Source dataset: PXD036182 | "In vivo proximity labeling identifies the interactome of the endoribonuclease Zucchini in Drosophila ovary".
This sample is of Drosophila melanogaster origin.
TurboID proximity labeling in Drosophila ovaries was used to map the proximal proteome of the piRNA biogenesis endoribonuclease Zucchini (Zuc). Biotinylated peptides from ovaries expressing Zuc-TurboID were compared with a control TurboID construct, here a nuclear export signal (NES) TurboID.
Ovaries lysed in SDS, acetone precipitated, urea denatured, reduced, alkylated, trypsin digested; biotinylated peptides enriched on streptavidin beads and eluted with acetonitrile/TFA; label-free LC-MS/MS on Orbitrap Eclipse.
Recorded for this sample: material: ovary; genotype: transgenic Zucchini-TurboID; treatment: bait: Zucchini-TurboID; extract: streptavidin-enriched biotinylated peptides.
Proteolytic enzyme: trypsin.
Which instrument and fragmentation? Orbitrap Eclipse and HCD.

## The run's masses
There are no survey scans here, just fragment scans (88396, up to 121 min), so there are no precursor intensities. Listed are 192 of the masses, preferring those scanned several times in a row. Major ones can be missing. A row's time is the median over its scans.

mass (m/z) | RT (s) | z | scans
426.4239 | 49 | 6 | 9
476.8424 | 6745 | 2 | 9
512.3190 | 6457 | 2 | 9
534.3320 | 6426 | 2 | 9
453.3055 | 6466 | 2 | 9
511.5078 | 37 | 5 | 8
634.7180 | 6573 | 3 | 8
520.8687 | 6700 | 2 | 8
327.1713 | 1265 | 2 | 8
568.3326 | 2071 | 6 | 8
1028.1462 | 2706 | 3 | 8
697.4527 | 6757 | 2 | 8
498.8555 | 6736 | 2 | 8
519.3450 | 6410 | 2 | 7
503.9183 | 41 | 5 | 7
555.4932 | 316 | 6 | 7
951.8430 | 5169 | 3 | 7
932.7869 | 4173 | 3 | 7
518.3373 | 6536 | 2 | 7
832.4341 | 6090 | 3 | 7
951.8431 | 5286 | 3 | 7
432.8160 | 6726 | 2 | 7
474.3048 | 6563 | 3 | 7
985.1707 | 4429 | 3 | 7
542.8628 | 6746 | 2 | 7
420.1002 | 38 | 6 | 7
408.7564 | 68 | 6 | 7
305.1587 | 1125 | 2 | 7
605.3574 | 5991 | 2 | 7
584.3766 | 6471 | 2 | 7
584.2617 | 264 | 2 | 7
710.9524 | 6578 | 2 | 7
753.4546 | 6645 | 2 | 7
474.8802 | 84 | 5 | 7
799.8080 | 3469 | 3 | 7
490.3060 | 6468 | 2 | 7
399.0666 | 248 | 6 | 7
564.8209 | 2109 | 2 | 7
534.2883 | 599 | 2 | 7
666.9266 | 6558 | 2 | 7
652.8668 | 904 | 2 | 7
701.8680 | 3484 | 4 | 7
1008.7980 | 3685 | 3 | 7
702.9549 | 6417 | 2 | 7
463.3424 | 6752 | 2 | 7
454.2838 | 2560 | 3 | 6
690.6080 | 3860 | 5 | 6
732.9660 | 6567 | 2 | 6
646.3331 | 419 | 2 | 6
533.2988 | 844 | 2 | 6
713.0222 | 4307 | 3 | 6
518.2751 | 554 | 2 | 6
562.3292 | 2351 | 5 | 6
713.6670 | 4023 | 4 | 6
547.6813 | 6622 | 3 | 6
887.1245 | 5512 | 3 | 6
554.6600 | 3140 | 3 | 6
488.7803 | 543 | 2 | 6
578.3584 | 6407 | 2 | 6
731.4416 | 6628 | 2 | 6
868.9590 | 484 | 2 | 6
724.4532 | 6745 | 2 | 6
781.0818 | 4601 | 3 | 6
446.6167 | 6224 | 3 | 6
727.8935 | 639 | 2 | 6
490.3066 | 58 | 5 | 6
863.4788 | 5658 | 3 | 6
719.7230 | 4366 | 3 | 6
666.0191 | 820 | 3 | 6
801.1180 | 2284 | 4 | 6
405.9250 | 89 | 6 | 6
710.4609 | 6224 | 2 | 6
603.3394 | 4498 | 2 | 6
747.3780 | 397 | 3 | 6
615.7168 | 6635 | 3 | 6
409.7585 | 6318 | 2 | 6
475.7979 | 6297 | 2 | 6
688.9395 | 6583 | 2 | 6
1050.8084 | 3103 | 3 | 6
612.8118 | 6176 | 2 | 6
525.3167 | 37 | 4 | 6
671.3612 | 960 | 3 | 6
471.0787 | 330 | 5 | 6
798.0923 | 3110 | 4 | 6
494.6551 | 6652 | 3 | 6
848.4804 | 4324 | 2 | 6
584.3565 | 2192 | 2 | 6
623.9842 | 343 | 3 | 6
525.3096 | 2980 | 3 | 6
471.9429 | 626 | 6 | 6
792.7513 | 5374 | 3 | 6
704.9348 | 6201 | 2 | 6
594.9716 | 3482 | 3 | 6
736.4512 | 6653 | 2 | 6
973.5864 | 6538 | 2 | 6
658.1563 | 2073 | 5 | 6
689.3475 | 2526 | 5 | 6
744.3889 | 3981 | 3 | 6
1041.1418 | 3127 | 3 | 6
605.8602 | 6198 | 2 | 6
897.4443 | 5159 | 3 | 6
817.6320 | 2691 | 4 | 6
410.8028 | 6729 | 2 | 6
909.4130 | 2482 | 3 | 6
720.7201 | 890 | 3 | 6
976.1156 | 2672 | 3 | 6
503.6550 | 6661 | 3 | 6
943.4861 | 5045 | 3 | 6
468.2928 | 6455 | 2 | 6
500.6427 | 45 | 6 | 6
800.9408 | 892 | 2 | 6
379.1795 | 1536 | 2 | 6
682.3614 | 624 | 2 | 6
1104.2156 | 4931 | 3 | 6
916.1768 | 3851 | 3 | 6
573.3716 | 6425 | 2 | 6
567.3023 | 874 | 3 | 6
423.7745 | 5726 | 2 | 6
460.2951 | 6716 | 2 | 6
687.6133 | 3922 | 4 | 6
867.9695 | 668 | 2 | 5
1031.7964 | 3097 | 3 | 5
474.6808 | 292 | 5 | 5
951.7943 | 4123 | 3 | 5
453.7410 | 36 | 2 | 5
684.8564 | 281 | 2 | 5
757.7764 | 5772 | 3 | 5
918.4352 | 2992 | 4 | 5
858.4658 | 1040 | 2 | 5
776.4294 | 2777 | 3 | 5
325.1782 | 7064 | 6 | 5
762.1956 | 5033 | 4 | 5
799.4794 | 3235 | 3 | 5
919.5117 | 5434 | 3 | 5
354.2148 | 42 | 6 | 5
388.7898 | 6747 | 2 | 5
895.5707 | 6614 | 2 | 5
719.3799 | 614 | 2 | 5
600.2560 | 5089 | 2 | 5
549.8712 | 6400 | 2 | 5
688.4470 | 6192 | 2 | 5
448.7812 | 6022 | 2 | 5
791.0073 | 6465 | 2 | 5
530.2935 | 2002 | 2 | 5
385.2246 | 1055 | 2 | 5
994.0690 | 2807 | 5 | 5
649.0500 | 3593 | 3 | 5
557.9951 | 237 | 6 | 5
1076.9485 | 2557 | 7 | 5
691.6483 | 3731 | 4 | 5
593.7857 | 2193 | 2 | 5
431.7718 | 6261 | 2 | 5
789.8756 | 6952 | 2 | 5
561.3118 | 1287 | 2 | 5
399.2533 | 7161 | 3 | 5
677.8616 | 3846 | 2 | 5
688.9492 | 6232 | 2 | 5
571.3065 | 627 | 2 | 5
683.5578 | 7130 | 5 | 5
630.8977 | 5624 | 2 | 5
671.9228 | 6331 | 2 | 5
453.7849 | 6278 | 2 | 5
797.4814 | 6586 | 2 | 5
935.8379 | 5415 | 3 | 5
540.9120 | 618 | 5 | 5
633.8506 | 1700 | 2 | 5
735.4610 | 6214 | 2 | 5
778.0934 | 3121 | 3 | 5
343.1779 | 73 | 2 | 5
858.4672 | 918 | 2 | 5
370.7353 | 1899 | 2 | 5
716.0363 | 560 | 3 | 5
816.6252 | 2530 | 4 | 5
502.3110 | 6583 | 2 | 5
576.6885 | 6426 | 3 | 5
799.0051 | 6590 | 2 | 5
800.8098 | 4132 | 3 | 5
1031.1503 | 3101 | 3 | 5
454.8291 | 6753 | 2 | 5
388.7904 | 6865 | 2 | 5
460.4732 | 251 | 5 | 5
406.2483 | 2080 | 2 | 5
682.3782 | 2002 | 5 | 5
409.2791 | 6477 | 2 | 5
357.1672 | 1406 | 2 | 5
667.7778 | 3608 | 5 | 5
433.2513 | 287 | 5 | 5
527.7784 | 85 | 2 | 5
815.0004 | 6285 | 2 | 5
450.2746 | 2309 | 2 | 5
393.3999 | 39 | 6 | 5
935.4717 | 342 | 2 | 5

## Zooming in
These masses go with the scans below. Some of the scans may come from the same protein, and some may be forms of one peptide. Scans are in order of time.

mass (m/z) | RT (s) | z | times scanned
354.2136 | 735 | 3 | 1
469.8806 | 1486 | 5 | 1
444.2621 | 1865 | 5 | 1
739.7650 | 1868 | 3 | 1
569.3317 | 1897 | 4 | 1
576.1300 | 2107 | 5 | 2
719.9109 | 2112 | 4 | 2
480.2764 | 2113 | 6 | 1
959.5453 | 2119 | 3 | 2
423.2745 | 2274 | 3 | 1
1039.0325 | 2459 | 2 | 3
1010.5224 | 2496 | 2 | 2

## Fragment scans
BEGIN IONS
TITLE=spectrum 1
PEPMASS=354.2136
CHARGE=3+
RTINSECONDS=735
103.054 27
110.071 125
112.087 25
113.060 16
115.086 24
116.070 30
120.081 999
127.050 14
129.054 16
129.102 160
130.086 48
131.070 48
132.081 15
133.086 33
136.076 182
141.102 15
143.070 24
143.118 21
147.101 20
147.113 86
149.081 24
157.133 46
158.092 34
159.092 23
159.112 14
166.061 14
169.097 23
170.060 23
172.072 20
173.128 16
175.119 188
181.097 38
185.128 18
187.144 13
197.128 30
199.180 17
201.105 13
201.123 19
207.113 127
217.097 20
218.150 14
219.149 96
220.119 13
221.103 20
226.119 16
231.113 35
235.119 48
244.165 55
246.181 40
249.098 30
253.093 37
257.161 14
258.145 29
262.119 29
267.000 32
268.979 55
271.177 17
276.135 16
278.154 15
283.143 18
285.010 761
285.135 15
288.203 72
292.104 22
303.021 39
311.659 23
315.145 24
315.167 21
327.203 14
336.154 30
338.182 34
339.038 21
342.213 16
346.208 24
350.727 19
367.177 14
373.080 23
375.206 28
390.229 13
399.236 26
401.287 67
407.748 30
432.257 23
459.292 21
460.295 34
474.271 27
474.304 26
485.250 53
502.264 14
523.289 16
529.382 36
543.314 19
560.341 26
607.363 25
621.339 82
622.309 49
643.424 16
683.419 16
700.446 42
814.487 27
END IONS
Ion assignments: 175.119 is y1 +R; 288.203 is y2 +L; 401.287 is y3 +I; 529.382 is y4 +K; 643.424 is y5 +N; 700.446 is y6 +G; 350.727 is y6(2+); 814.487 is y7 +N; 407.748 is y7(2+); 158.092 is y1-NH3; 271.177 is y2-NH3; 683.419 is y6-NH3; 342.213 is y6-NH3(2+); 399.236 is y7-NH3(2+); 219.149 is a2; 112.087 is R-NH3 immonium; 120.081 is F immonium
Candidate: FVNGNKILR (almost certain, 99%)
Protein: Small ribosomal subunit protein uS15 (RpS13, Q03334)

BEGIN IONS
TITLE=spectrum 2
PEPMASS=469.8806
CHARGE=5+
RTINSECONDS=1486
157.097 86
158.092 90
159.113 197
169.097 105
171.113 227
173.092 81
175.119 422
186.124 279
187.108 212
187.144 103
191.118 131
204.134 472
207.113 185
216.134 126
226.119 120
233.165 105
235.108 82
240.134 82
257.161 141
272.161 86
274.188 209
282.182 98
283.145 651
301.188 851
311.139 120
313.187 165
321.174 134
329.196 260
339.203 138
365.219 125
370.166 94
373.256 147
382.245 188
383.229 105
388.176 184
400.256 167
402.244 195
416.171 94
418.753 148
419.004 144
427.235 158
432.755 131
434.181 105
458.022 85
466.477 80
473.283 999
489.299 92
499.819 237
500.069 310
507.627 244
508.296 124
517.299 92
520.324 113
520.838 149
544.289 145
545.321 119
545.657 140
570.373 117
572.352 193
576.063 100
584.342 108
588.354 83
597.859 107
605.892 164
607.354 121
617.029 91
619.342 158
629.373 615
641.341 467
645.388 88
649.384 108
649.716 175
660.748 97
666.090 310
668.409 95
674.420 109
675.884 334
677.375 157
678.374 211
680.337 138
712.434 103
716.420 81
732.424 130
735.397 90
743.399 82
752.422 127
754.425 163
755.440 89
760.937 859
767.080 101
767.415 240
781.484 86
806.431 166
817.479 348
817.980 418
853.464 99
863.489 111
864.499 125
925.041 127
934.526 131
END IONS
Ion assignments: 175.119 is y1 +R; 274.188 is y2 +V; 402.244 is y3 +Q; 473.283 is y4 +A; 572.352 is y5 +V; 629.373 is y6 +G; 853.464 is y8 +SH; 427.235 is y8(2+); 619.342 is y11(2+) +LRD; 675.884 is y12(2+) +I; 732.424 is y13(2+) +I; 760.937 is y14(2+) +G; 507.627 is y14(3+); 817.479 is y15(2+) +I; 545.321 is y15(3+); 925.041 is y17(2+) +SK; 617.029 is y17(3+); 649.384 is y18(3+) +P; 186.124 is b2 +KG; 400.256 is b4 +LT; 584.342 is b6 +PS; 712.434 is b7 +K; 158.092 is y1-NH3; 257.161 is y2-NH3; 752.422 is y14-NH3(2+); 169.097 is b2-NH3; 282.182 is b3-NH3; 382.245 is b4-H2O; 383.229 is b4-NH3; 466.477 is precursor-NH3(5+); 272.161 is internal-GLT; 313.187 is internal-PSK; 545.657 is y15(3+)+i; 649.716 is y18(3+)+i; 817.980 is y15(2+)+i
Candidate: KGLTPSKIGIILRDSHGVAQVR (almost certain, 99%)
Protein: Small ribosomal subunit protein uS15 (RpS13, Q03334)

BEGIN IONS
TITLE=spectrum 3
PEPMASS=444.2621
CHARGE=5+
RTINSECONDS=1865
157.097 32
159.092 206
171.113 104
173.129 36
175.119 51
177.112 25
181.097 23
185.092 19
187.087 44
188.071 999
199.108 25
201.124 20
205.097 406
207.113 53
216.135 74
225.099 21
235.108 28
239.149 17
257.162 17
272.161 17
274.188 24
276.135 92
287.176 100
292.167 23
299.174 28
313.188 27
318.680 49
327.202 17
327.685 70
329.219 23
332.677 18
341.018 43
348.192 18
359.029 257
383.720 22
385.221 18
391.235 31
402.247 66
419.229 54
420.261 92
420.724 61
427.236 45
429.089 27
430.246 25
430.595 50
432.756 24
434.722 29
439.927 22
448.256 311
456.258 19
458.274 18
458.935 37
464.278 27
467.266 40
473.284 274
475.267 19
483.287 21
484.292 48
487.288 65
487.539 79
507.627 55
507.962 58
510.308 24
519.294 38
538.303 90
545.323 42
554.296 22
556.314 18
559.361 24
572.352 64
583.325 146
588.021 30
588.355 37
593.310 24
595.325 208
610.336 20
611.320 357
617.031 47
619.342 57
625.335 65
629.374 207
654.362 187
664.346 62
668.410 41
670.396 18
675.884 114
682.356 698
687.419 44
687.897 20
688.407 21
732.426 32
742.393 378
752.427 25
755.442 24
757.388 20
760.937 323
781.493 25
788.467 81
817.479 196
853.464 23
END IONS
Relative to scan 2, this peptide measures about 128.09 Da lighter. Recurring here: scan 2's y11(2+), y12(2+), y13(2+), y14(2+), y14(3+), y15(2+), y15(3+) and y17(3+). Moved by the same mass: scan 2's b4 to 272.161 (b3 here).
Ion assignments: 175.119 is y1 +R; 274.188 is y2 +V; 402.247 is y3 +Q; 473.284 is y4 +A; 572.352 is y5 +V; 629.374 is y6 +G; 383.720 is y7(2+) +H; 853.464 is y8 +S; 427.236 is y8(2+); 619.342 is y11(2+) +LRD; 675.884 is y12(2+) +I; 732.426 is y13(2+) +I; 760.937 is y14(2+) +G; 507.627 is y14(3+); 817.479 is y15(2+) +I; 545.323 is y15(3+); 588.021 is y16(3+) +K; 617.031 is y17(3+) +S; 171.113 is b2 +GL; 272.161 is b3 +T; 257.162 is y2-NH3; 385.221 is y3-NH3; 456.258 is y4-NH3; 610.336 is y11-H2O(2+); 752.427 is y14-NH3(2+); 299.174 is internal-VAQ; 313.188 is internal-PSK; 329.219 is internal-SKI; 507.962 is y14(3+)+i; 588.355 is y16(3+)+i
Candidate: GLTPSKIGIILRDSHGVAQVR (almost certain, 99%)
Protein: Small ribosomal subunit protein uS15 (RpS13, Q03334)

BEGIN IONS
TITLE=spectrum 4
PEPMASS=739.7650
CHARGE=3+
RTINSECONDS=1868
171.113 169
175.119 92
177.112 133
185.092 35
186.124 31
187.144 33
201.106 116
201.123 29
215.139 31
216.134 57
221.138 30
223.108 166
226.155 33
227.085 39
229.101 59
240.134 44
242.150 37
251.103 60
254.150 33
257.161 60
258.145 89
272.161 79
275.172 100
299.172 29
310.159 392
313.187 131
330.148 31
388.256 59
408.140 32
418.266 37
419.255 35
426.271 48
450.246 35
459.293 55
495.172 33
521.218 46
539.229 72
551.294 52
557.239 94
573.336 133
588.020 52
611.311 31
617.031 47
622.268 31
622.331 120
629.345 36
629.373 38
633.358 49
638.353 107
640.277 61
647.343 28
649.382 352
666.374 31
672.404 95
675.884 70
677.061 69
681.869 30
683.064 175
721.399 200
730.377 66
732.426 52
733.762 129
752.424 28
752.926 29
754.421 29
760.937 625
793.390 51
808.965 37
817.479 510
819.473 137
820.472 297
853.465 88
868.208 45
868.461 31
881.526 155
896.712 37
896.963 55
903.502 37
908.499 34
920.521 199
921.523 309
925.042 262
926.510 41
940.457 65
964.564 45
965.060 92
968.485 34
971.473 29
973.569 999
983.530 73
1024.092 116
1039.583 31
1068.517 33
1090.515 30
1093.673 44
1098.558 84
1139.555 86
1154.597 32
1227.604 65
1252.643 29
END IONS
The same neutral mass as scan 3, in a different charge state and at about the same time. Shared peaks include scan 3's b3, y1, y6, y8, y12(2+), y13(2+), y14(2+) and y15(2+).
Ion assignments: 175.119 is y1 +R; 629.373 is y6; 853.465 is y8 +SH; 968.485 is y9 +D; 675.884 is y12(2+) +ILR; 732.426 is y13(2+) +I; 760.937 is y14(2+) +G; 817.479 is y15(2+) +I; 881.526 is y16(2+) +K; 925.042 is y17(2+) +S; 973.569 is y18(2+) +P; 649.382 is y18(3+); 1024.092 is y19(2+) +T; 683.064 is y19(3+); 171.113 is b2 +GL; 272.161 is b3 +T; 257.161 is y2-NH3; 752.424 is y14-NH3(2+); 808.965 is y15-NH3(2+); 964.564 is y18-H2O(2+); 965.060 is y18-NH3(2+); 254.150 is b3-H2O; 733.762 is precursor-H2O(3+); 299.172 is internal-VAQ; 313.187 is internal-PSK; 426.271 is internal-PSKI; 752.926 is y14-NH3(2+)+i
Candidate: GLTPSKIGIILRDSHGVAQVR (almost certain, 99%)
Protein: Small ribosomal subunit protein uS15 (RpS13, Q03334)

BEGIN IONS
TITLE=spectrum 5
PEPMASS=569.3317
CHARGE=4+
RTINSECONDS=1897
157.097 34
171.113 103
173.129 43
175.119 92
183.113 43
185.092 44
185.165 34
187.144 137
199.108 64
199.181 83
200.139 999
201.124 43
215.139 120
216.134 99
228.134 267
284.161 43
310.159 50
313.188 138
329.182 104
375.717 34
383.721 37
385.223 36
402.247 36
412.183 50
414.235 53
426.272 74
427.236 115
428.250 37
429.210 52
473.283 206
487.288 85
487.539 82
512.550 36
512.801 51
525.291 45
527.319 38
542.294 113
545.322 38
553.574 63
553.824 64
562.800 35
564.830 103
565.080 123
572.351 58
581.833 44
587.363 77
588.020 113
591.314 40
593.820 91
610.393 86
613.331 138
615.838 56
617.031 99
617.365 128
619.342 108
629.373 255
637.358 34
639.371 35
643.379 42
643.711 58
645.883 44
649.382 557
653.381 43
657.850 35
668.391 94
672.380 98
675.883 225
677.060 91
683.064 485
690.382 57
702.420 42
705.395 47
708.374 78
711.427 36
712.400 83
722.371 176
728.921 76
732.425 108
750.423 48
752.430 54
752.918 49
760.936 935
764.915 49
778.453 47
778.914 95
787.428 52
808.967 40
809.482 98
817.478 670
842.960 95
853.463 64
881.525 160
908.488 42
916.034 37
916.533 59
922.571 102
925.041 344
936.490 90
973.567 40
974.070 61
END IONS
Against scan 3, this peptide measures about 57.02 Da heavier. Shared peaks include that scan's y11(2+), y12(2+), y13(2+), y14(2+), y15(2+), y15(3+), y16(3+) and y17(3+). Moved by the same mass: scan 3's b2 to 228.134, b3 to 329.182.
Ion assignments: 175.119 is y1 +R; 402.247 is y3 +QV; 473.283 is y4 +A; 572.351 is y5 +V; 629.373 is y6 +G; 383.721 is y7(2+) +H; 853.463 is y8 +S; 427.236 is y8(2+); 562.800 is y10(2+) +RD; 619.342 is y11(2+) +L; 675.883 is y12(2+) +I; 732.425 is y13(2+) +I; 760.936 is y14(2+) +G; 817.478 is y15(2+) +I; 545.322 is y15(3+); 881.525 is y16(2+) +K; 588.020 is y16(3+); 925.041 is y17(2+) +S; 617.031 is y17(3+); 973.567 is y18(2+) +P; 649.382 is y18(3+); 487.288 is y18(4+); 683.064 is y19(3+) +T; 512.550 is y19(4+); 228.134 is b2 +[+57.0215]-GL; 329.182 is b3 +T; 711.427 is b13(2+); 385.223 is y3-NH3; 752.430 is y14-NH3(2+); 808.967 is y15-NH3(2+); 916.034 is y17-H2O(2+); 916.533 is y17-NH3(2+); 702.420 is b13-H2O(2+); 200.139 is a2; 564.830 is precursor-H2O(4+); 565.080 is precursor-NH3(4+); 157.097 is internal-GV; 171.113 is internal-IG; 185.092 is internal-PS; 187.144 is internal-LT-CO; 199.108 is internal-TP; 215.139 is internal-LT; 216.134 is internal-SK; 313.188 is internal-PSK; 414.235 is internal-TPSK; 426.272 is internal-PSKI; 487.539 is y18(4+)+i; 512.801 is y19(4+)+i; 617.365 is y17(3+)+i; 974.070 is y18(2+)+i
Candidate: [+57.0215]-GLTPSKIGIILRDSHGVAQVR (about even, 55%)
Protein: Small ribosomal subunit protein uS15 (RpS13, Q03334), if the peptide is right

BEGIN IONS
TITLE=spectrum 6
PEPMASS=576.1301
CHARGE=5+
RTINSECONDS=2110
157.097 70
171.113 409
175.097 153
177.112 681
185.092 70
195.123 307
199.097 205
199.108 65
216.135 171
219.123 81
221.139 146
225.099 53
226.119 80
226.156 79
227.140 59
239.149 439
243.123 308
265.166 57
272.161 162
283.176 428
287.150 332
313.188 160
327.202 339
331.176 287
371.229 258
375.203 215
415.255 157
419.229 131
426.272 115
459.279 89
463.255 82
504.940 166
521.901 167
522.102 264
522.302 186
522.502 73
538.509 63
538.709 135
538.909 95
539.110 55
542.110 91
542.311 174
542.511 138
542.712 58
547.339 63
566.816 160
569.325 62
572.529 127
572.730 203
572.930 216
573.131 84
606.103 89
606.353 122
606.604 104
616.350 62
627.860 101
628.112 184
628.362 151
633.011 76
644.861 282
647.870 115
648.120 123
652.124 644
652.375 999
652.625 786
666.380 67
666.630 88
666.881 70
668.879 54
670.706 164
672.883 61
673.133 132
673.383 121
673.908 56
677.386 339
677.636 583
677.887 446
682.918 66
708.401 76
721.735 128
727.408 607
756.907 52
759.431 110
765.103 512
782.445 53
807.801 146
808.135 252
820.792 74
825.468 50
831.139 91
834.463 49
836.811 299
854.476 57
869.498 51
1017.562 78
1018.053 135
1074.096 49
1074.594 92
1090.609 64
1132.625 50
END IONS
Compared with scan 3, the neutral mass is about 659.34 Da heavier. The peaks in common include that scan's b2 and b3. Moved by the same mass, divided by the ion's charge: scan 3's y1 to 834.463 (y7 here), y4 to 1132.625 (y10 here), y8(2+) to 756.907 (y14(2+) here), y14(2+) to 1090.609 (y20(2+) here), y14(3+) to 727.408 (y20(3+) here).
Ion assignments: 834.463 is y7; 1132.625 is y10 +AQV; 566.816 is y10(2+); 616.350 is y11(2+) +V; 644.861 is y12(2+) +G; 756.907 is y14(2+) +SH; 504.940 is y14(3+); 633.011 is y17(3+) +LRD; 670.706 is y18(3+) +I; 708.401 is y19(3+) +I; 1090.609 is y20(2+) +G; 727.408 is y20(3+); 765.103 is y21(3+) +I; 807.801 is y22(3+) +K; 836.811 is y23(3+) +S; 521.901 is y24(5+) +P; 542.110 is y25(5+) +T; 171.113 is b2 +GL; 272.161 is b3 +T; 682.918 is b13(2+); 673.908 is b13-H2O(2+); 572.529 is precursor-H2O(5+); 572.730 is precursor-NH3(5+); 313.188 is internal-PSK; 426.272 is internal-PSKI; 522.102 is y24(5+)+i; 522.302 is y24(5+)+2i; 522.502 is y24(5+)+3i; 542.311 is y25(5+)+i; 542.511 is y25(5+)+2i; 542.712 is y25(5+)+3i; 572.930 is precursor-NH3(5+)+i; 573.131 is precursor-NH3(5+)+2i; 808.135 is y22(3+)+i
Candidate: GLTPSKIGIILRDSHGVAQVRFVNGNK (almost certain, 99%)
Protein: Small ribosomal subunit protein uS15 (RpS13, Q03334)

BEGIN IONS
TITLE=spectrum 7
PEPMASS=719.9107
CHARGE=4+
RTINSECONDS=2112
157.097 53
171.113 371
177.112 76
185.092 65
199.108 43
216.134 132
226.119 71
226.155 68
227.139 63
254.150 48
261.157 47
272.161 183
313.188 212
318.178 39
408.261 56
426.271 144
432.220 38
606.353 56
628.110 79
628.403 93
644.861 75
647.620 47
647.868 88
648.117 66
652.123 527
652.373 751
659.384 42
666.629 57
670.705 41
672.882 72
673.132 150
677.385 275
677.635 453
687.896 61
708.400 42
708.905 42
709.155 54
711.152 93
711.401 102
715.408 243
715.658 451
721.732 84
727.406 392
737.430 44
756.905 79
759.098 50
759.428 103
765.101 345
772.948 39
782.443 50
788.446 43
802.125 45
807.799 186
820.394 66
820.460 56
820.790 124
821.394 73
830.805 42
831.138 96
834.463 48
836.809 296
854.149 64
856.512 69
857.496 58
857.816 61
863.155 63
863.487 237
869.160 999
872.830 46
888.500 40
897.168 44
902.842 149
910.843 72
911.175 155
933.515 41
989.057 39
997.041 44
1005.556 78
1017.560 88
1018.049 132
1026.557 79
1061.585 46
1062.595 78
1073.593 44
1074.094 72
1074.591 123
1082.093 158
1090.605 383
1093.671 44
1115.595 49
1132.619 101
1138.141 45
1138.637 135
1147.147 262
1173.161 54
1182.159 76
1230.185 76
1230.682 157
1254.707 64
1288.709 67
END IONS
Same neutral mass as scan 6, in a different charge state and at about the same time. Shared peaks include scan 6's y14(2+), y18(3+), y19(3+), y20(2+), y20(3+), y21(3+), y22(3+) and y23(3+).
Ion assignments: 261.157 is y2 +NK; 318.178 is y3 +G; 432.220 is y4 +N; 834.463 is y7 +RFV; 1061.585 is y9 +QV; 1132.619 is y10 +A; 1288.709 is y12 +GV; 644.861 is y12(2+); 756.905 is y14(2+) +SH; 1005.556 is y18(2+); 670.705 is y18(3+); 708.400 is y19(3+) +I; 1090.605 is y20(2+) +G; 727.406 is y20(3+); 1147.147 is y21(2+) +I; 765.101 is y21(3+); 807.799 is y22(3+) +K; 1254.707 is y23(2+) +S; 836.809 is y23(3+); 869.160 is y24(3+) +P; 652.123 is y24(4+); 902.842 is y25(3+) +T; 677.385 is y25(4+); 171.113 is b2 +GL; 272.161 is b3 +T; 872.830 is b25(3+); 910.843 is b26(3+) +N; 1115.595 is y10-NH3; 997.041 is y18-NH3(2+); 1082.093 is y20-NH3(2+); 1138.141 is y21-H2O(2+); 1138.637 is y21-NH3(2+); 254.150 is b3-H2O; 715.408 is precursor-H2O(4+); 715.658 is precursor-NH3(4+); 157.097 is internal-GV; 185.092 is internal-PS; 199.108 is internal-TP; 216.134 is internal-SK; 313.188 is internal-PSK; 426.271 is internal-PSKI; 652.373 is y24(4+)+i; 677.635 is y25(4+)+i; 911.175 is b26(3+)+i
Candidate: GLTPSKIGIILRDSHGVAQVRFVNGNK (almost certain, 99%)
Protein: Small ribosomal subunit protein uS15 (RpS13, Q03334)

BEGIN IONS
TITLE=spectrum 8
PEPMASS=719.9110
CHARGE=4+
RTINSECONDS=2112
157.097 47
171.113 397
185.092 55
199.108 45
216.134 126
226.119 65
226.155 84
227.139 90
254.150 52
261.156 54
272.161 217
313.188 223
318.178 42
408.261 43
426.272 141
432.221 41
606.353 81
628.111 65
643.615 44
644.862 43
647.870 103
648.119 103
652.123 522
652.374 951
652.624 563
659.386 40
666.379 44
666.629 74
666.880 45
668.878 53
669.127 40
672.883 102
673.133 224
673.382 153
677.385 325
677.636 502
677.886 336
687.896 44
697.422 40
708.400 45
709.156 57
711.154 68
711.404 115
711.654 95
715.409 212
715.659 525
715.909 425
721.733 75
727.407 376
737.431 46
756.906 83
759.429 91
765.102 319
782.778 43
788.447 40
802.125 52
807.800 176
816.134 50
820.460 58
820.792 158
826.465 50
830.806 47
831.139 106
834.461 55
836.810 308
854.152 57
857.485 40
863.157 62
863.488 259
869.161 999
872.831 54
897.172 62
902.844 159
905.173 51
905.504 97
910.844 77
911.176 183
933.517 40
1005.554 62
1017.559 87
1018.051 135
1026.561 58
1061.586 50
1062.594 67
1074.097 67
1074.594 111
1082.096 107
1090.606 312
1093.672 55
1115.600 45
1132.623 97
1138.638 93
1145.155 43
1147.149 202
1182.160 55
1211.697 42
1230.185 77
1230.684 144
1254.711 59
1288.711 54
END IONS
Same neutral mass as scan 6, at another charge and at about the same time. The peaks in common include scan 6's y12(2+), y14(2+), y19(3+), y20(2+), y20(3+), y21(3+), y22(3+) and y23(3+).
Ion assignments: 261.156 is y2 +NK; 318.178 is y3 +G; 432.221 is y4 +N; 834.461 is y7 +RFV; 1061.586 is y9 +QV; 1132.623 is y10 +A; 1288.711 is y12 +GV; 644.862 is y12(2+); 756.906 is y14(2+) +SH; 1005.554 is y18(2+); 708.400 is y19(3+) +I; 1090.606 is y20(2+) +G; 727.407 is y20(3+); 1147.149 is y21(2+) +I; 765.102 is y21(3+); 807.800 is y22(3+) +K; 1254.711 is y23(2+) +S; 836.810 is y23(3+); 869.161 is y24(3+) +P; 652.123 is y24(4+); 902.844 is y25(3+) +T; 677.385 is y25(4+); 171.113 is b2 +GL; 272.161 is b3 +T; 697.422 is b7; 872.831 is b25(3+); 910.844 is b26(3+) +N; 1115.600 is y10-NH3; 1082.096 is y20-NH3(2+); 1138.638 is y21-NH3(2+); 254.150 is b3-H2O; 715.409 is precursor-H2O(4+); 715.659 is precursor-NH3(4+); 313.188 is internal-PSK; 426.272 is internal-PSKI; 652.374 is y24(4+)+i; 652.624 is y24(4+)+2i; 677.636 is y25(4+)+i; 677.886 is y25(4+)+2i; 715.909 is precursor-NH3(4+)+i; 911.176 is b26(3+)+i
Candidate: GLTPSKIGIILRDSHGVAQVRFVNGNK (almost certain, 99%)
Protein: Small ribosomal subunit protein uS15 (RpS13, Q03334)

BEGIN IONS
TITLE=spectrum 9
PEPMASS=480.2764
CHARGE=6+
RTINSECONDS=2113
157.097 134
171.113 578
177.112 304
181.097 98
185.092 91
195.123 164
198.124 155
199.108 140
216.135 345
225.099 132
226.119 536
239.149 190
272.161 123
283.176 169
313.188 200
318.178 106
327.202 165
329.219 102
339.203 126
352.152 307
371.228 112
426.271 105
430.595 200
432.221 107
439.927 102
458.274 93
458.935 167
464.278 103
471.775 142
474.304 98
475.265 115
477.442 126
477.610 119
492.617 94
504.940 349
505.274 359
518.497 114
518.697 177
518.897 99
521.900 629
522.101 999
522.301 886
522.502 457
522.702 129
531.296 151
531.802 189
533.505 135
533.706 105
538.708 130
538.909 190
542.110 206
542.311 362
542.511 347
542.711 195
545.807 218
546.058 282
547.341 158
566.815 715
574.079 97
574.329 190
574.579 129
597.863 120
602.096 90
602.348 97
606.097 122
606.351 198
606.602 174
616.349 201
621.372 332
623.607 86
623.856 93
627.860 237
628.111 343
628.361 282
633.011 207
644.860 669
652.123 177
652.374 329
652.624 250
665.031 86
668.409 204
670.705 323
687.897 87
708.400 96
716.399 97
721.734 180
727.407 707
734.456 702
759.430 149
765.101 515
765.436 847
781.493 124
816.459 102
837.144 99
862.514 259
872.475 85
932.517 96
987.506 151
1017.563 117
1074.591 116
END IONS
The same neutral mass as scan 8, in a different charge state and at about the same time. The peaks in common include scan 8's b2, b3, y3, y4, y12(2+), y19(3+), y20(3+) and y21(3+).
Ion assignments: 318.178 is y3 +GNK; 432.221 is y4 +N; 566.815 is y10(2+); 616.349 is y11(2+) +V; 644.860 is y12(2+) +G; 504.940 is y14(3+) +SH; 633.011 is y17(3+) +LRD; 670.705 is y18(3+) +I; 708.400 is y19(3+) +I; 727.407 is y20(3+) +G; 765.101 is y21(3+) +I; 171.113 is b2 +GL; 272.161 is b3 +T; 477.442 is precursor-NH3(6+); 313.188 is internal-PSK; 329.219 is internal-SKI; 426.271 is internal-PSKI; 477.610 is precursor-NH3(6+)+i; 505.274 is y14(3+)+i; 765.436 is y21(3+)+i
Candidate: GLTPSKIGIILRDSHGVAQVRFVNGNK (almost certain, 99%)
Protein: Small ribosomal subunit protein uS15 (RpS13, Q03334)

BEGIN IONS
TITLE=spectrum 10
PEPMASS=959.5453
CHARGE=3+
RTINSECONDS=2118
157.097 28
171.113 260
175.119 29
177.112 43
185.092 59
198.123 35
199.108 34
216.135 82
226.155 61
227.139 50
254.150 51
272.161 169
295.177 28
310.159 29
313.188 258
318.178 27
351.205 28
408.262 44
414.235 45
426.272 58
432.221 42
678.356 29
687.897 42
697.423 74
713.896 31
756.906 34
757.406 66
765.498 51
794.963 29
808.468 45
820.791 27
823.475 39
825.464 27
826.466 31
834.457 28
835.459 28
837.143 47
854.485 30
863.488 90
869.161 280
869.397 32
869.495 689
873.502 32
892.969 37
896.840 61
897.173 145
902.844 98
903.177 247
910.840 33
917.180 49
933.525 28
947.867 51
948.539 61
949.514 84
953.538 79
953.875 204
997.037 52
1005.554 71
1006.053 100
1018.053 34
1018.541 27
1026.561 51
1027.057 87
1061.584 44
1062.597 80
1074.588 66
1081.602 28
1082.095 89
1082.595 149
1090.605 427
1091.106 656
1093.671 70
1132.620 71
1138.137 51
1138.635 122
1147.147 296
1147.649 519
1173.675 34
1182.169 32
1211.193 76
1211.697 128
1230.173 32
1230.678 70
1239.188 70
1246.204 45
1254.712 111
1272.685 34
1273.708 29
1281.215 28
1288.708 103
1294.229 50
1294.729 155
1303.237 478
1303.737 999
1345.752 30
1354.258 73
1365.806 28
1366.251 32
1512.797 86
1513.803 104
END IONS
Same neutral mass as scan 6, in a different charge state and at about the same time. Shared peaks include scan 6's b2, b3, y7, y10, y14(2+) and y20(2+).
Ion assignments: 318.178 is y3 +GNK; 432.221 is y4 +N; 678.356 is y6 +FV; 834.457 is y7 +R; 933.525 is y8 +V; 1061.584 is y9 +Q; 1132.620 is y10 +A; 1288.708 is y12 +GV; 1512.797 is y14 +SH; 756.906 is y14(2+); 1005.554 is y18(2+); 1090.605 is y20(2+) +GI; 1147.147 is y21(2+) +I; 1211.193 is y22(2+) +K; 1254.712 is y23(2+) +S; 1303.237 is y24(2+) +P; 869.161 is y24(3+); 902.844 is y25(3+) +T; 171.113 is b2 +GL; 272.161 is b3 +T; 697.423 is b7; 794.963 is b15(2+); 823.475 is b16(2+) +G; 1173.675 is b22(2+); 997.037 is y18-NH3(2+); 1081.602 is y20-H2O(2+); 1082.095 is y20-NH3(2+); 1138.137 is y21-H2O(2+); 1138.635 is y21-NH3(2+); 1246.204 is y23-NH3(2+); 1294.229 is y24-H2O(2+); 1294.729 is y24-NH3(2+); 254.150 is b3-H2O; 351.205 is b4-H2O; 953.538 is precursor-H2O(3+); 953.875 is precursor-NH3(3+); 295.177 is internal-PSK-H2O; 313.188 is internal-PSK; 414.235 is internal-TPSK; 426.272 is internal-PSKI; 835.459 is y7+i; 869.495 is y24(3+)+i; 903.177 is y25(3+)+i; 1006.053 is y18(2+)+i; 1082.595 is y20-NH3(2+)+i; 1091.106 is y20(2+)+i; 1147.649 is y21(2+)+i; 1211.697 is y22(2+)+i; 1303.737 is y24(2+)+i; 1513.803 is y14+i
Candidate: GLTPSKIGIILRDSHGVAQVRFVNGNK (almost certain, 99%)
Protein: Small ribosomal subunit protein uS15 (RpS13, Q03334)

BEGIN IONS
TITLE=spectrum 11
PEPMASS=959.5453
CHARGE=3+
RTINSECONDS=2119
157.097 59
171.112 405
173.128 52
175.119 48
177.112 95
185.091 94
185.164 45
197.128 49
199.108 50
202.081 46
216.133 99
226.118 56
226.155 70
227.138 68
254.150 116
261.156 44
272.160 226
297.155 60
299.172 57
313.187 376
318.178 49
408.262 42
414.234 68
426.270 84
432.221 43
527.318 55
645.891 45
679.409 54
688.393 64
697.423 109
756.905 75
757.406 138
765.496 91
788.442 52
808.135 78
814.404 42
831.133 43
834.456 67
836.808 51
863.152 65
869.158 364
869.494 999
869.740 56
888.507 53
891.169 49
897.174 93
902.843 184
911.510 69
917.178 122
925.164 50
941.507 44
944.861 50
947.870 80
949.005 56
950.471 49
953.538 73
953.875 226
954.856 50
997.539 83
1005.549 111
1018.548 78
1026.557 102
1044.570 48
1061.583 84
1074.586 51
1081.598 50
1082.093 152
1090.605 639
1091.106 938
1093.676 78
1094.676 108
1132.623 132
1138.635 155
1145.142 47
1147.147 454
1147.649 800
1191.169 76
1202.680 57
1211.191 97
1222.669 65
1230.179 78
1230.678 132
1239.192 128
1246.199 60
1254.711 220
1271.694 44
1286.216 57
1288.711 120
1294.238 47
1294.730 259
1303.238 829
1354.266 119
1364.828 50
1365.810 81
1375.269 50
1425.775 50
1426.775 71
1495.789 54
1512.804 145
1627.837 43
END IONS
The same precursor as scan 10 and at about the same time. Shared peaks include scan 10's y18(2+), y20(2+), y21(2+), y22(2+), y23(2+), y24(2+), y24(3+) and y25(3+).
Ion assignments: 261.156 is y2 +NK; 318.178 is y3 +G; 432.221 is y4 +N; 834.456 is y7 +RFV; 1061.583 is y9 +QV; 1132.623 is y10 +A; 1288.711 is y12 +GV; 1425.775 is y13 +H; 1512.804 is y14 +S; 756.905 is y14(2+); 1627.837 is y15 +D; 949.005 is y17(2+) +LR; 1005.549 is y18(2+) +I; 1090.605 is y20(2+) +GI; 1147.147 is y21(2+) +I; 1211.191 is y22(2+) +K; 1254.711 is y23(2+) +S; 1303.238 is y24(2+) +P; 869.158 is y24(3+); 902.843 is y25(3+) +T; 171.112 is b2 +GL; 272.160 is b3 +T; 697.423 is b7; 1364.828 is b13; 1044.570 is y9-NH3; 1271.694 is y12-NH3; 1495.789 is y14-NH3; 1081.598 is y20-H2O(2+); 1082.093 is y20-NH3(2+); 1138.635 is y21-NH3(2+); 1202.680 is y22-NH3(2+); 1246.199 is y23-NH3(2+); 1294.238 is y24-H2O(2+); 1294.730 is y24-NH3(2+); 254.150 is b3-H2O; 679.409 is b7-H2O; 953.538 is precursor-H2O(3+); 953.875 is precursor-NH3(3+); 157.097 is internal-GV; 185.091 is internal-PS; 199.108 is internal-TP; 216.133 is internal-SK; 299.172 is internal-VAQ; 313.187 is internal-PSK; 414.234 is internal-TPSK; 426.270 is internal-PSKI; 869.494 is y24(3+)+i; 1091.106 is y20(2+)+i; 1147.649 is y21(2+)+i; 1426.775 is y13+i
Candidate: GLTPSKIGIILRDSHGVAQVRFVNGNK (almost certain, 99%)
Protein: Small ribosomal subunit protein uS15 (RpS13, Q03334)

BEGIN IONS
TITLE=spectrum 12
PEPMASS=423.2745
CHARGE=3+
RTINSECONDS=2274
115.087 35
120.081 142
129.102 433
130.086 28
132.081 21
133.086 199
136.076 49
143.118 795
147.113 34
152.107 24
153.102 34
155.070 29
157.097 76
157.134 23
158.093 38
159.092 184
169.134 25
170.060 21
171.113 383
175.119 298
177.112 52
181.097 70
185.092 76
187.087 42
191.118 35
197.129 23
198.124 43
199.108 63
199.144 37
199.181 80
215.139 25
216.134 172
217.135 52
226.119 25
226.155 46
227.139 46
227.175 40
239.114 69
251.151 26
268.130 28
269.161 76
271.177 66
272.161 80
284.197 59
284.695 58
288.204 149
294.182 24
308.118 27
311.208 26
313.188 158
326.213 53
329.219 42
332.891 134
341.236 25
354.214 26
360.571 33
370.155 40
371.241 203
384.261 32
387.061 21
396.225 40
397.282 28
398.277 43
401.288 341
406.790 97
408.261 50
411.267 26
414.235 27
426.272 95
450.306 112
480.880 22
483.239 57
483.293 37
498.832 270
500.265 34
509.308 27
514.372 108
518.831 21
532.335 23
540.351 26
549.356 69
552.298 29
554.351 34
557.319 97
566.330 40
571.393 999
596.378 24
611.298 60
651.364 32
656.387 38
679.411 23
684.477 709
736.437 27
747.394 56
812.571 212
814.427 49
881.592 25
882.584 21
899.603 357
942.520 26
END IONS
Relative to scan 4, the neutral mass is about 949.47 Da lighter. The peaks in common include that scan's b2, b3 and y1. Moved by the same mass, divided by the ion's charge: scan 4's y16(2+) to 406.790 (y7(2+) here), y17(2+) to 450.306 (y8(2+) here), y18(2+) to 498.832 (y9(2+) here), y18(3+) to 332.891 (y9(3+) here), y19(2+) to 549.356 (y10(2+) here).
Ion assignments: 175.119 is y1 +R; 288.204 is y2 +L; 401.288 is y3 +I; 514.372 is y4 +I; 571.393 is y5 +G; 684.477 is y6 +I; 812.571 is y7 +K; 406.790 is y7(2+); 899.603 is y8 +S; 450.306 is y8(2+); 498.832 is y9(2+) +P; 332.891 is y9(3+); 549.356 is y10(2+) +T; 171.113 is b2 +GL; 272.161 is b3 +T; 158.093 is y1-NH3; 271.177 is y2-NH3; 384.261 is y3-NH3; 398.277 is y7-NH3(2+); 881.592 is y8-H2O; 882.584 is y8-NH3; 540.351 is y10-H2O(2+); 153.102 is b2-H2O; 566.330 is b6-H2O; 679.411 is b7-H2O; 736.437 is b8-H2O; 143.118 is a2; 157.097 is internal-PS-CO; 181.097 is internal-TP-H2O; 185.092 is internal-PS; 197.129 is internal-LT-H2O; 198.124 is internal-SK-H2O; 199.108 is internal-TP; 199.181 is internal-II-CO; 215.139 is internal-LT; 216.134 is internal-SK; 227.175 is internal-II; 284.197 is internal-IGI; 311.208 is internal-SKI-H2O; 313.188 is internal-PSK; 329.219 is internal-SKI; 397.282 is internal-IGII; 414.235 is internal-TPSK; 426.272 is internal-PSKI; 483.293 is internal-PSKIG; 596.378 is internal-PSKIGI
Candidate: GLTPSKIGIILR (almost certain, 99%)
Protein: Small ribosomal subunit protein uS15 (RpS13, Q03334)

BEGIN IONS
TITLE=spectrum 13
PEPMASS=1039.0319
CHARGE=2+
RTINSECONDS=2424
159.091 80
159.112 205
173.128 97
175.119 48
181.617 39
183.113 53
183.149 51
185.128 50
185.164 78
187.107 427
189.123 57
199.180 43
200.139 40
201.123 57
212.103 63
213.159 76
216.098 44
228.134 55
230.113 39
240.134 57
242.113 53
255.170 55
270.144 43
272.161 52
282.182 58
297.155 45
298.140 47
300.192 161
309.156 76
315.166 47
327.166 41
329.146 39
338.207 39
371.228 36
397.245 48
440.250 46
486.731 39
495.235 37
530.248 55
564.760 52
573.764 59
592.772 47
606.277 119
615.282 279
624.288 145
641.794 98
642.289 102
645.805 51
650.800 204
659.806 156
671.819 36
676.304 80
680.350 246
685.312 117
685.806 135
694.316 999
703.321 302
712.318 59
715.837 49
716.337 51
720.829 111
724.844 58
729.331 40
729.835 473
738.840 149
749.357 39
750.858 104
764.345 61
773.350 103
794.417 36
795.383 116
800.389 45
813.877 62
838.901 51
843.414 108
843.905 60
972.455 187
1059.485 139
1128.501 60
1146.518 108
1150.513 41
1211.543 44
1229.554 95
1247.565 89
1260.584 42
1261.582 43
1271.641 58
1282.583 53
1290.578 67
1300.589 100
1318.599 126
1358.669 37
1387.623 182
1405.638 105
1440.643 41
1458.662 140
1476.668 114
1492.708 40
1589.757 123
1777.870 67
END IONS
Ion assignments: 189.123 is y2 +VA; 1777.870 is y16; 187.107 is b2 +SV; 300.192 is b3 +L; 397.245 is b4 +P; 794.417 is b7 +PNW; 1271.641 is b10 +K[+57.0215]YE; 1358.669 is b11 +S; 282.182 is b3-H2O; 800.389 is b14-H2O(2+); 843.905 is b15-H2O(2+); 159.112 is a2; 159.091 is W immonium
Candidate: SVLPPNWK[+57.0215]YESSTASALVA (less likely, 35%) / SVLPPNWKYE[+57.0215]SSTASALVA (less likely, 5%)
Same sequence; the site is what is uncertain.
Protein: Small ribosomal subunit protein uS15 (RpS13, Q03334), if the peptide is right

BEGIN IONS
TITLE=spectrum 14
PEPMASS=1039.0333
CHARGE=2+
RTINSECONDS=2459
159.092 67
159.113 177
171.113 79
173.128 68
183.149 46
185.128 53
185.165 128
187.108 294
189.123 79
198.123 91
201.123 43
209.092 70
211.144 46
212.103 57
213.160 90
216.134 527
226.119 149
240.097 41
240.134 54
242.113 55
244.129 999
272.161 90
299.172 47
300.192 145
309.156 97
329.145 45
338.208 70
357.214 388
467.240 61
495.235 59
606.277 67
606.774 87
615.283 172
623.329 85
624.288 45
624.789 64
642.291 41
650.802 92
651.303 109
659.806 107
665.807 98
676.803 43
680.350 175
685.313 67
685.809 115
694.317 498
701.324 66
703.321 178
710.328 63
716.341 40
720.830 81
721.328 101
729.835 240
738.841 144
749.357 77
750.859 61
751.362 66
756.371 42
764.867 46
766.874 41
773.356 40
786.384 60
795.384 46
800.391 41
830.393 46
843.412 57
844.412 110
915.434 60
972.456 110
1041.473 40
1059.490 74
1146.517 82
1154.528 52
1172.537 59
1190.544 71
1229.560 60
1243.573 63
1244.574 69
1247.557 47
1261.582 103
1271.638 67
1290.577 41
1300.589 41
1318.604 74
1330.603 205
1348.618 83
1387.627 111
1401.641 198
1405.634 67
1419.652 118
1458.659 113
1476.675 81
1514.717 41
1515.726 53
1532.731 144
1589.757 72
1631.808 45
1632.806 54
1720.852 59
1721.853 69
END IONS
Ion assignments: 189.123 is y2 +VA; 1720.852 is y16; 244.129 is b2 +[+57.0215]-SV; 357.214 is b3 +L; 1271.638 is b10; 171.113 is y2-H2O; 226.119 is b2-H2O; 800.391 is b14-H2O(2+); 216.134 is a2; 272.161 is internal-SAL; 309.156 is internal-PPN; 495.235 is internal-PPNW; 623.329 is internal-PPNWK; 159.092 is W immonium; 1721.853 is y16+i
Candidate: [+57.0215]-SVLPPNWKYESSTASALVA (about even, 40%)
Protein: Small ribosomal subunit protein uS15 (RpS13, Q03334), if the peptide is right

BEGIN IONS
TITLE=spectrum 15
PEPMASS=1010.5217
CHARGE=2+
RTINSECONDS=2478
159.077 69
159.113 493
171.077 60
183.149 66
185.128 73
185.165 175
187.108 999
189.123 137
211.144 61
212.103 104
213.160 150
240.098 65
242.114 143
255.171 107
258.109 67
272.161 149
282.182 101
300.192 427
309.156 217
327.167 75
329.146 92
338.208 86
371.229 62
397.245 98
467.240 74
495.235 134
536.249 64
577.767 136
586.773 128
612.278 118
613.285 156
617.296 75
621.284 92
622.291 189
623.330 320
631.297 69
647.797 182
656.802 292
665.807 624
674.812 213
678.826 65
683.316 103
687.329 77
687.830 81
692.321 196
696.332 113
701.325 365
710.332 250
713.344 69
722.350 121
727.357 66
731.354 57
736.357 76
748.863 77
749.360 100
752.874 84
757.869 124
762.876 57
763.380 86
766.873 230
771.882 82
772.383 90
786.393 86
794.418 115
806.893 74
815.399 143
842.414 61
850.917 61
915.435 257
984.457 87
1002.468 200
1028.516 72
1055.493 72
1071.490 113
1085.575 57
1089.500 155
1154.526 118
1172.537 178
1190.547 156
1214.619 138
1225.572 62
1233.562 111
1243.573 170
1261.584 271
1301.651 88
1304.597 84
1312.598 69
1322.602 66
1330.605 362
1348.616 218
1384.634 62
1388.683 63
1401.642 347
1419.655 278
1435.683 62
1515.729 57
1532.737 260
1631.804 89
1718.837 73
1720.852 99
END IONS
Ion assignments: 189.123 is y2 +VA; 1720.852 is y16; 187.108 is b2 +SV; 300.192 is b3 +L; 397.245 is b4 +P; 794.418 is b7 +PNW; 1085.575 is b9 +KY; 1214.619 is b10 +E; 1301.651 is b11 +S; 1388.683 is b12 +S; 1718.837 is b16; 282.182 is b3-H2O; 736.357 is b13-H2O(2+); 771.882 is b14-H2O(2+); 815.399 is b15-H2O(2+); 850.917 is b16-H2O(2+); 159.113 is a2; 272.161 is internal-SAL; 309.156 is internal-PPN; 371.229 is internal-SALV; 495.235 is internal-PPNW; 623.330 is internal-PPNWK; 786.393 is internal-PPNWKY; 772.383 is b14-H2O(2+)+i
Candidate: SVLPPNWKYESSTASALVA (almost certain, 98%)
Protein: Small ribosomal subunit protein uS15 (RpS13, Q03334)

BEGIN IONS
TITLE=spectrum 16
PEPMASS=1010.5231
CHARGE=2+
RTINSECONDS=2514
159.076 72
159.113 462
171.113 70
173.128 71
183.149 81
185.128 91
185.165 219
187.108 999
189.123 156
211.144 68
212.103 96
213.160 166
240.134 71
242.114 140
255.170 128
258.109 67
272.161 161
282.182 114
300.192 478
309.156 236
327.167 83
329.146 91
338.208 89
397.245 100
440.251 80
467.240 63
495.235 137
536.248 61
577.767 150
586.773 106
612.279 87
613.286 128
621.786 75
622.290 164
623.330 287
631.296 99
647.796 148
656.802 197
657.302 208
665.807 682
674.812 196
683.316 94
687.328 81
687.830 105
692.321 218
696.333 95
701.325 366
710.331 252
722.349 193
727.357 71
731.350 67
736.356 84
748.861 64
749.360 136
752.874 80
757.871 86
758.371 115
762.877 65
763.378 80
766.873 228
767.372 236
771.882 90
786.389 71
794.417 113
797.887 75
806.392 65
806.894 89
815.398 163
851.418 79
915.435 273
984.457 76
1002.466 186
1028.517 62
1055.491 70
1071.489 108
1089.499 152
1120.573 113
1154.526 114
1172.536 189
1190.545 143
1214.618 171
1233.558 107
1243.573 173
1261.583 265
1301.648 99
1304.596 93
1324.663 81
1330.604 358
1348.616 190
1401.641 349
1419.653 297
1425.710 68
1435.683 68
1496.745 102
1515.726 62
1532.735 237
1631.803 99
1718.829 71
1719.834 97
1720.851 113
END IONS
The same precursor as scan 15. Recurring here: scan 15's b3, b4, b7, b10, b11, b16, y2 and y16.
Ion assignments: 189.123 is y2 +VA; 1720.851 is y16; 187.108 is b2 +SV; 300.192 is b3 +L; 397.245 is b4 +P; 794.417 is b7 +PNW; 1214.618 is b10 +KYE; 1301.648 is b11 +S; 1718.829 is b16; 171.113 is y2-H2O; 282.182 is b3-H2O; 736.356 is b13-H2O(2+); 771.882 is b14-H2O(2+); 815.398 is b15-H2O(2+); 851.418 is b16-NH3(2+); 159.113 is a2; 272.161 is internal-SAL; 309.156 is internal-PPN; 495.235 is internal-PPNW; 623.330 is internal-PPNWK; 786.389 is internal-PPNWKY; 1719.834 is b16+i
Candidate: SVLPPNWKYESSTASALVA (highly likely, 90%)
Protein: Small ribosomal subunit protein uS15 (RpS13, Q03334)

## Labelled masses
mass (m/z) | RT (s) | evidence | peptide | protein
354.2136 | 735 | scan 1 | FVNGNKILR | RpS13
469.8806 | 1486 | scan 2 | KGLTPSKIGIILRDSHGVAQVR | RpS13
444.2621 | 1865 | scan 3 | GLTPSKIGIILRDSHGVAQVR | RpS13
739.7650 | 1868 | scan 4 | GLTPSKIGIILRDSHGVAQVR | RpS13
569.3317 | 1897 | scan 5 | [+57.0215]-GLTPSKIGIILRDSHGVAQVR (uncertain) | RpS13, if the peptide is right
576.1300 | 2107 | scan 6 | GLTPSKIGIILRDSHGVAQVRFVNGNK | RpS13
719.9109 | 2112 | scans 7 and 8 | GLTPSKIGIILRDSHGVAQVRFVNGNK | RpS13
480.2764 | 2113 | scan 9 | GLTPSKIGIILRDSHGVAQVRFVNGNK | RpS13
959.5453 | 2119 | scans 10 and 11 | GLTPSKIGIILRDSHGVAQVRFVNGNK | RpS13
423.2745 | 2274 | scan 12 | GLTPSKIGIILR | RpS13
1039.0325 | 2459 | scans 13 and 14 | [+57.0215]-SVLPPNWKYESSTASALVA (only a guess) | RpS13, if the peptide is right
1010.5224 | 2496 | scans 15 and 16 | SVLPPNWKYESSTASALVA | RpS13

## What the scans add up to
- Scans 1, 2, 3, 4, 6, 7, 8, 9, 10, 11, 12, 15 and 16: 6 peptides of Small ribosomal subunit protein uS15 (RpS13, Q03334). These scans cover residues 43-73 and 133-151 of its 151 residues. Scans 5, 13 and 14 may belong here too.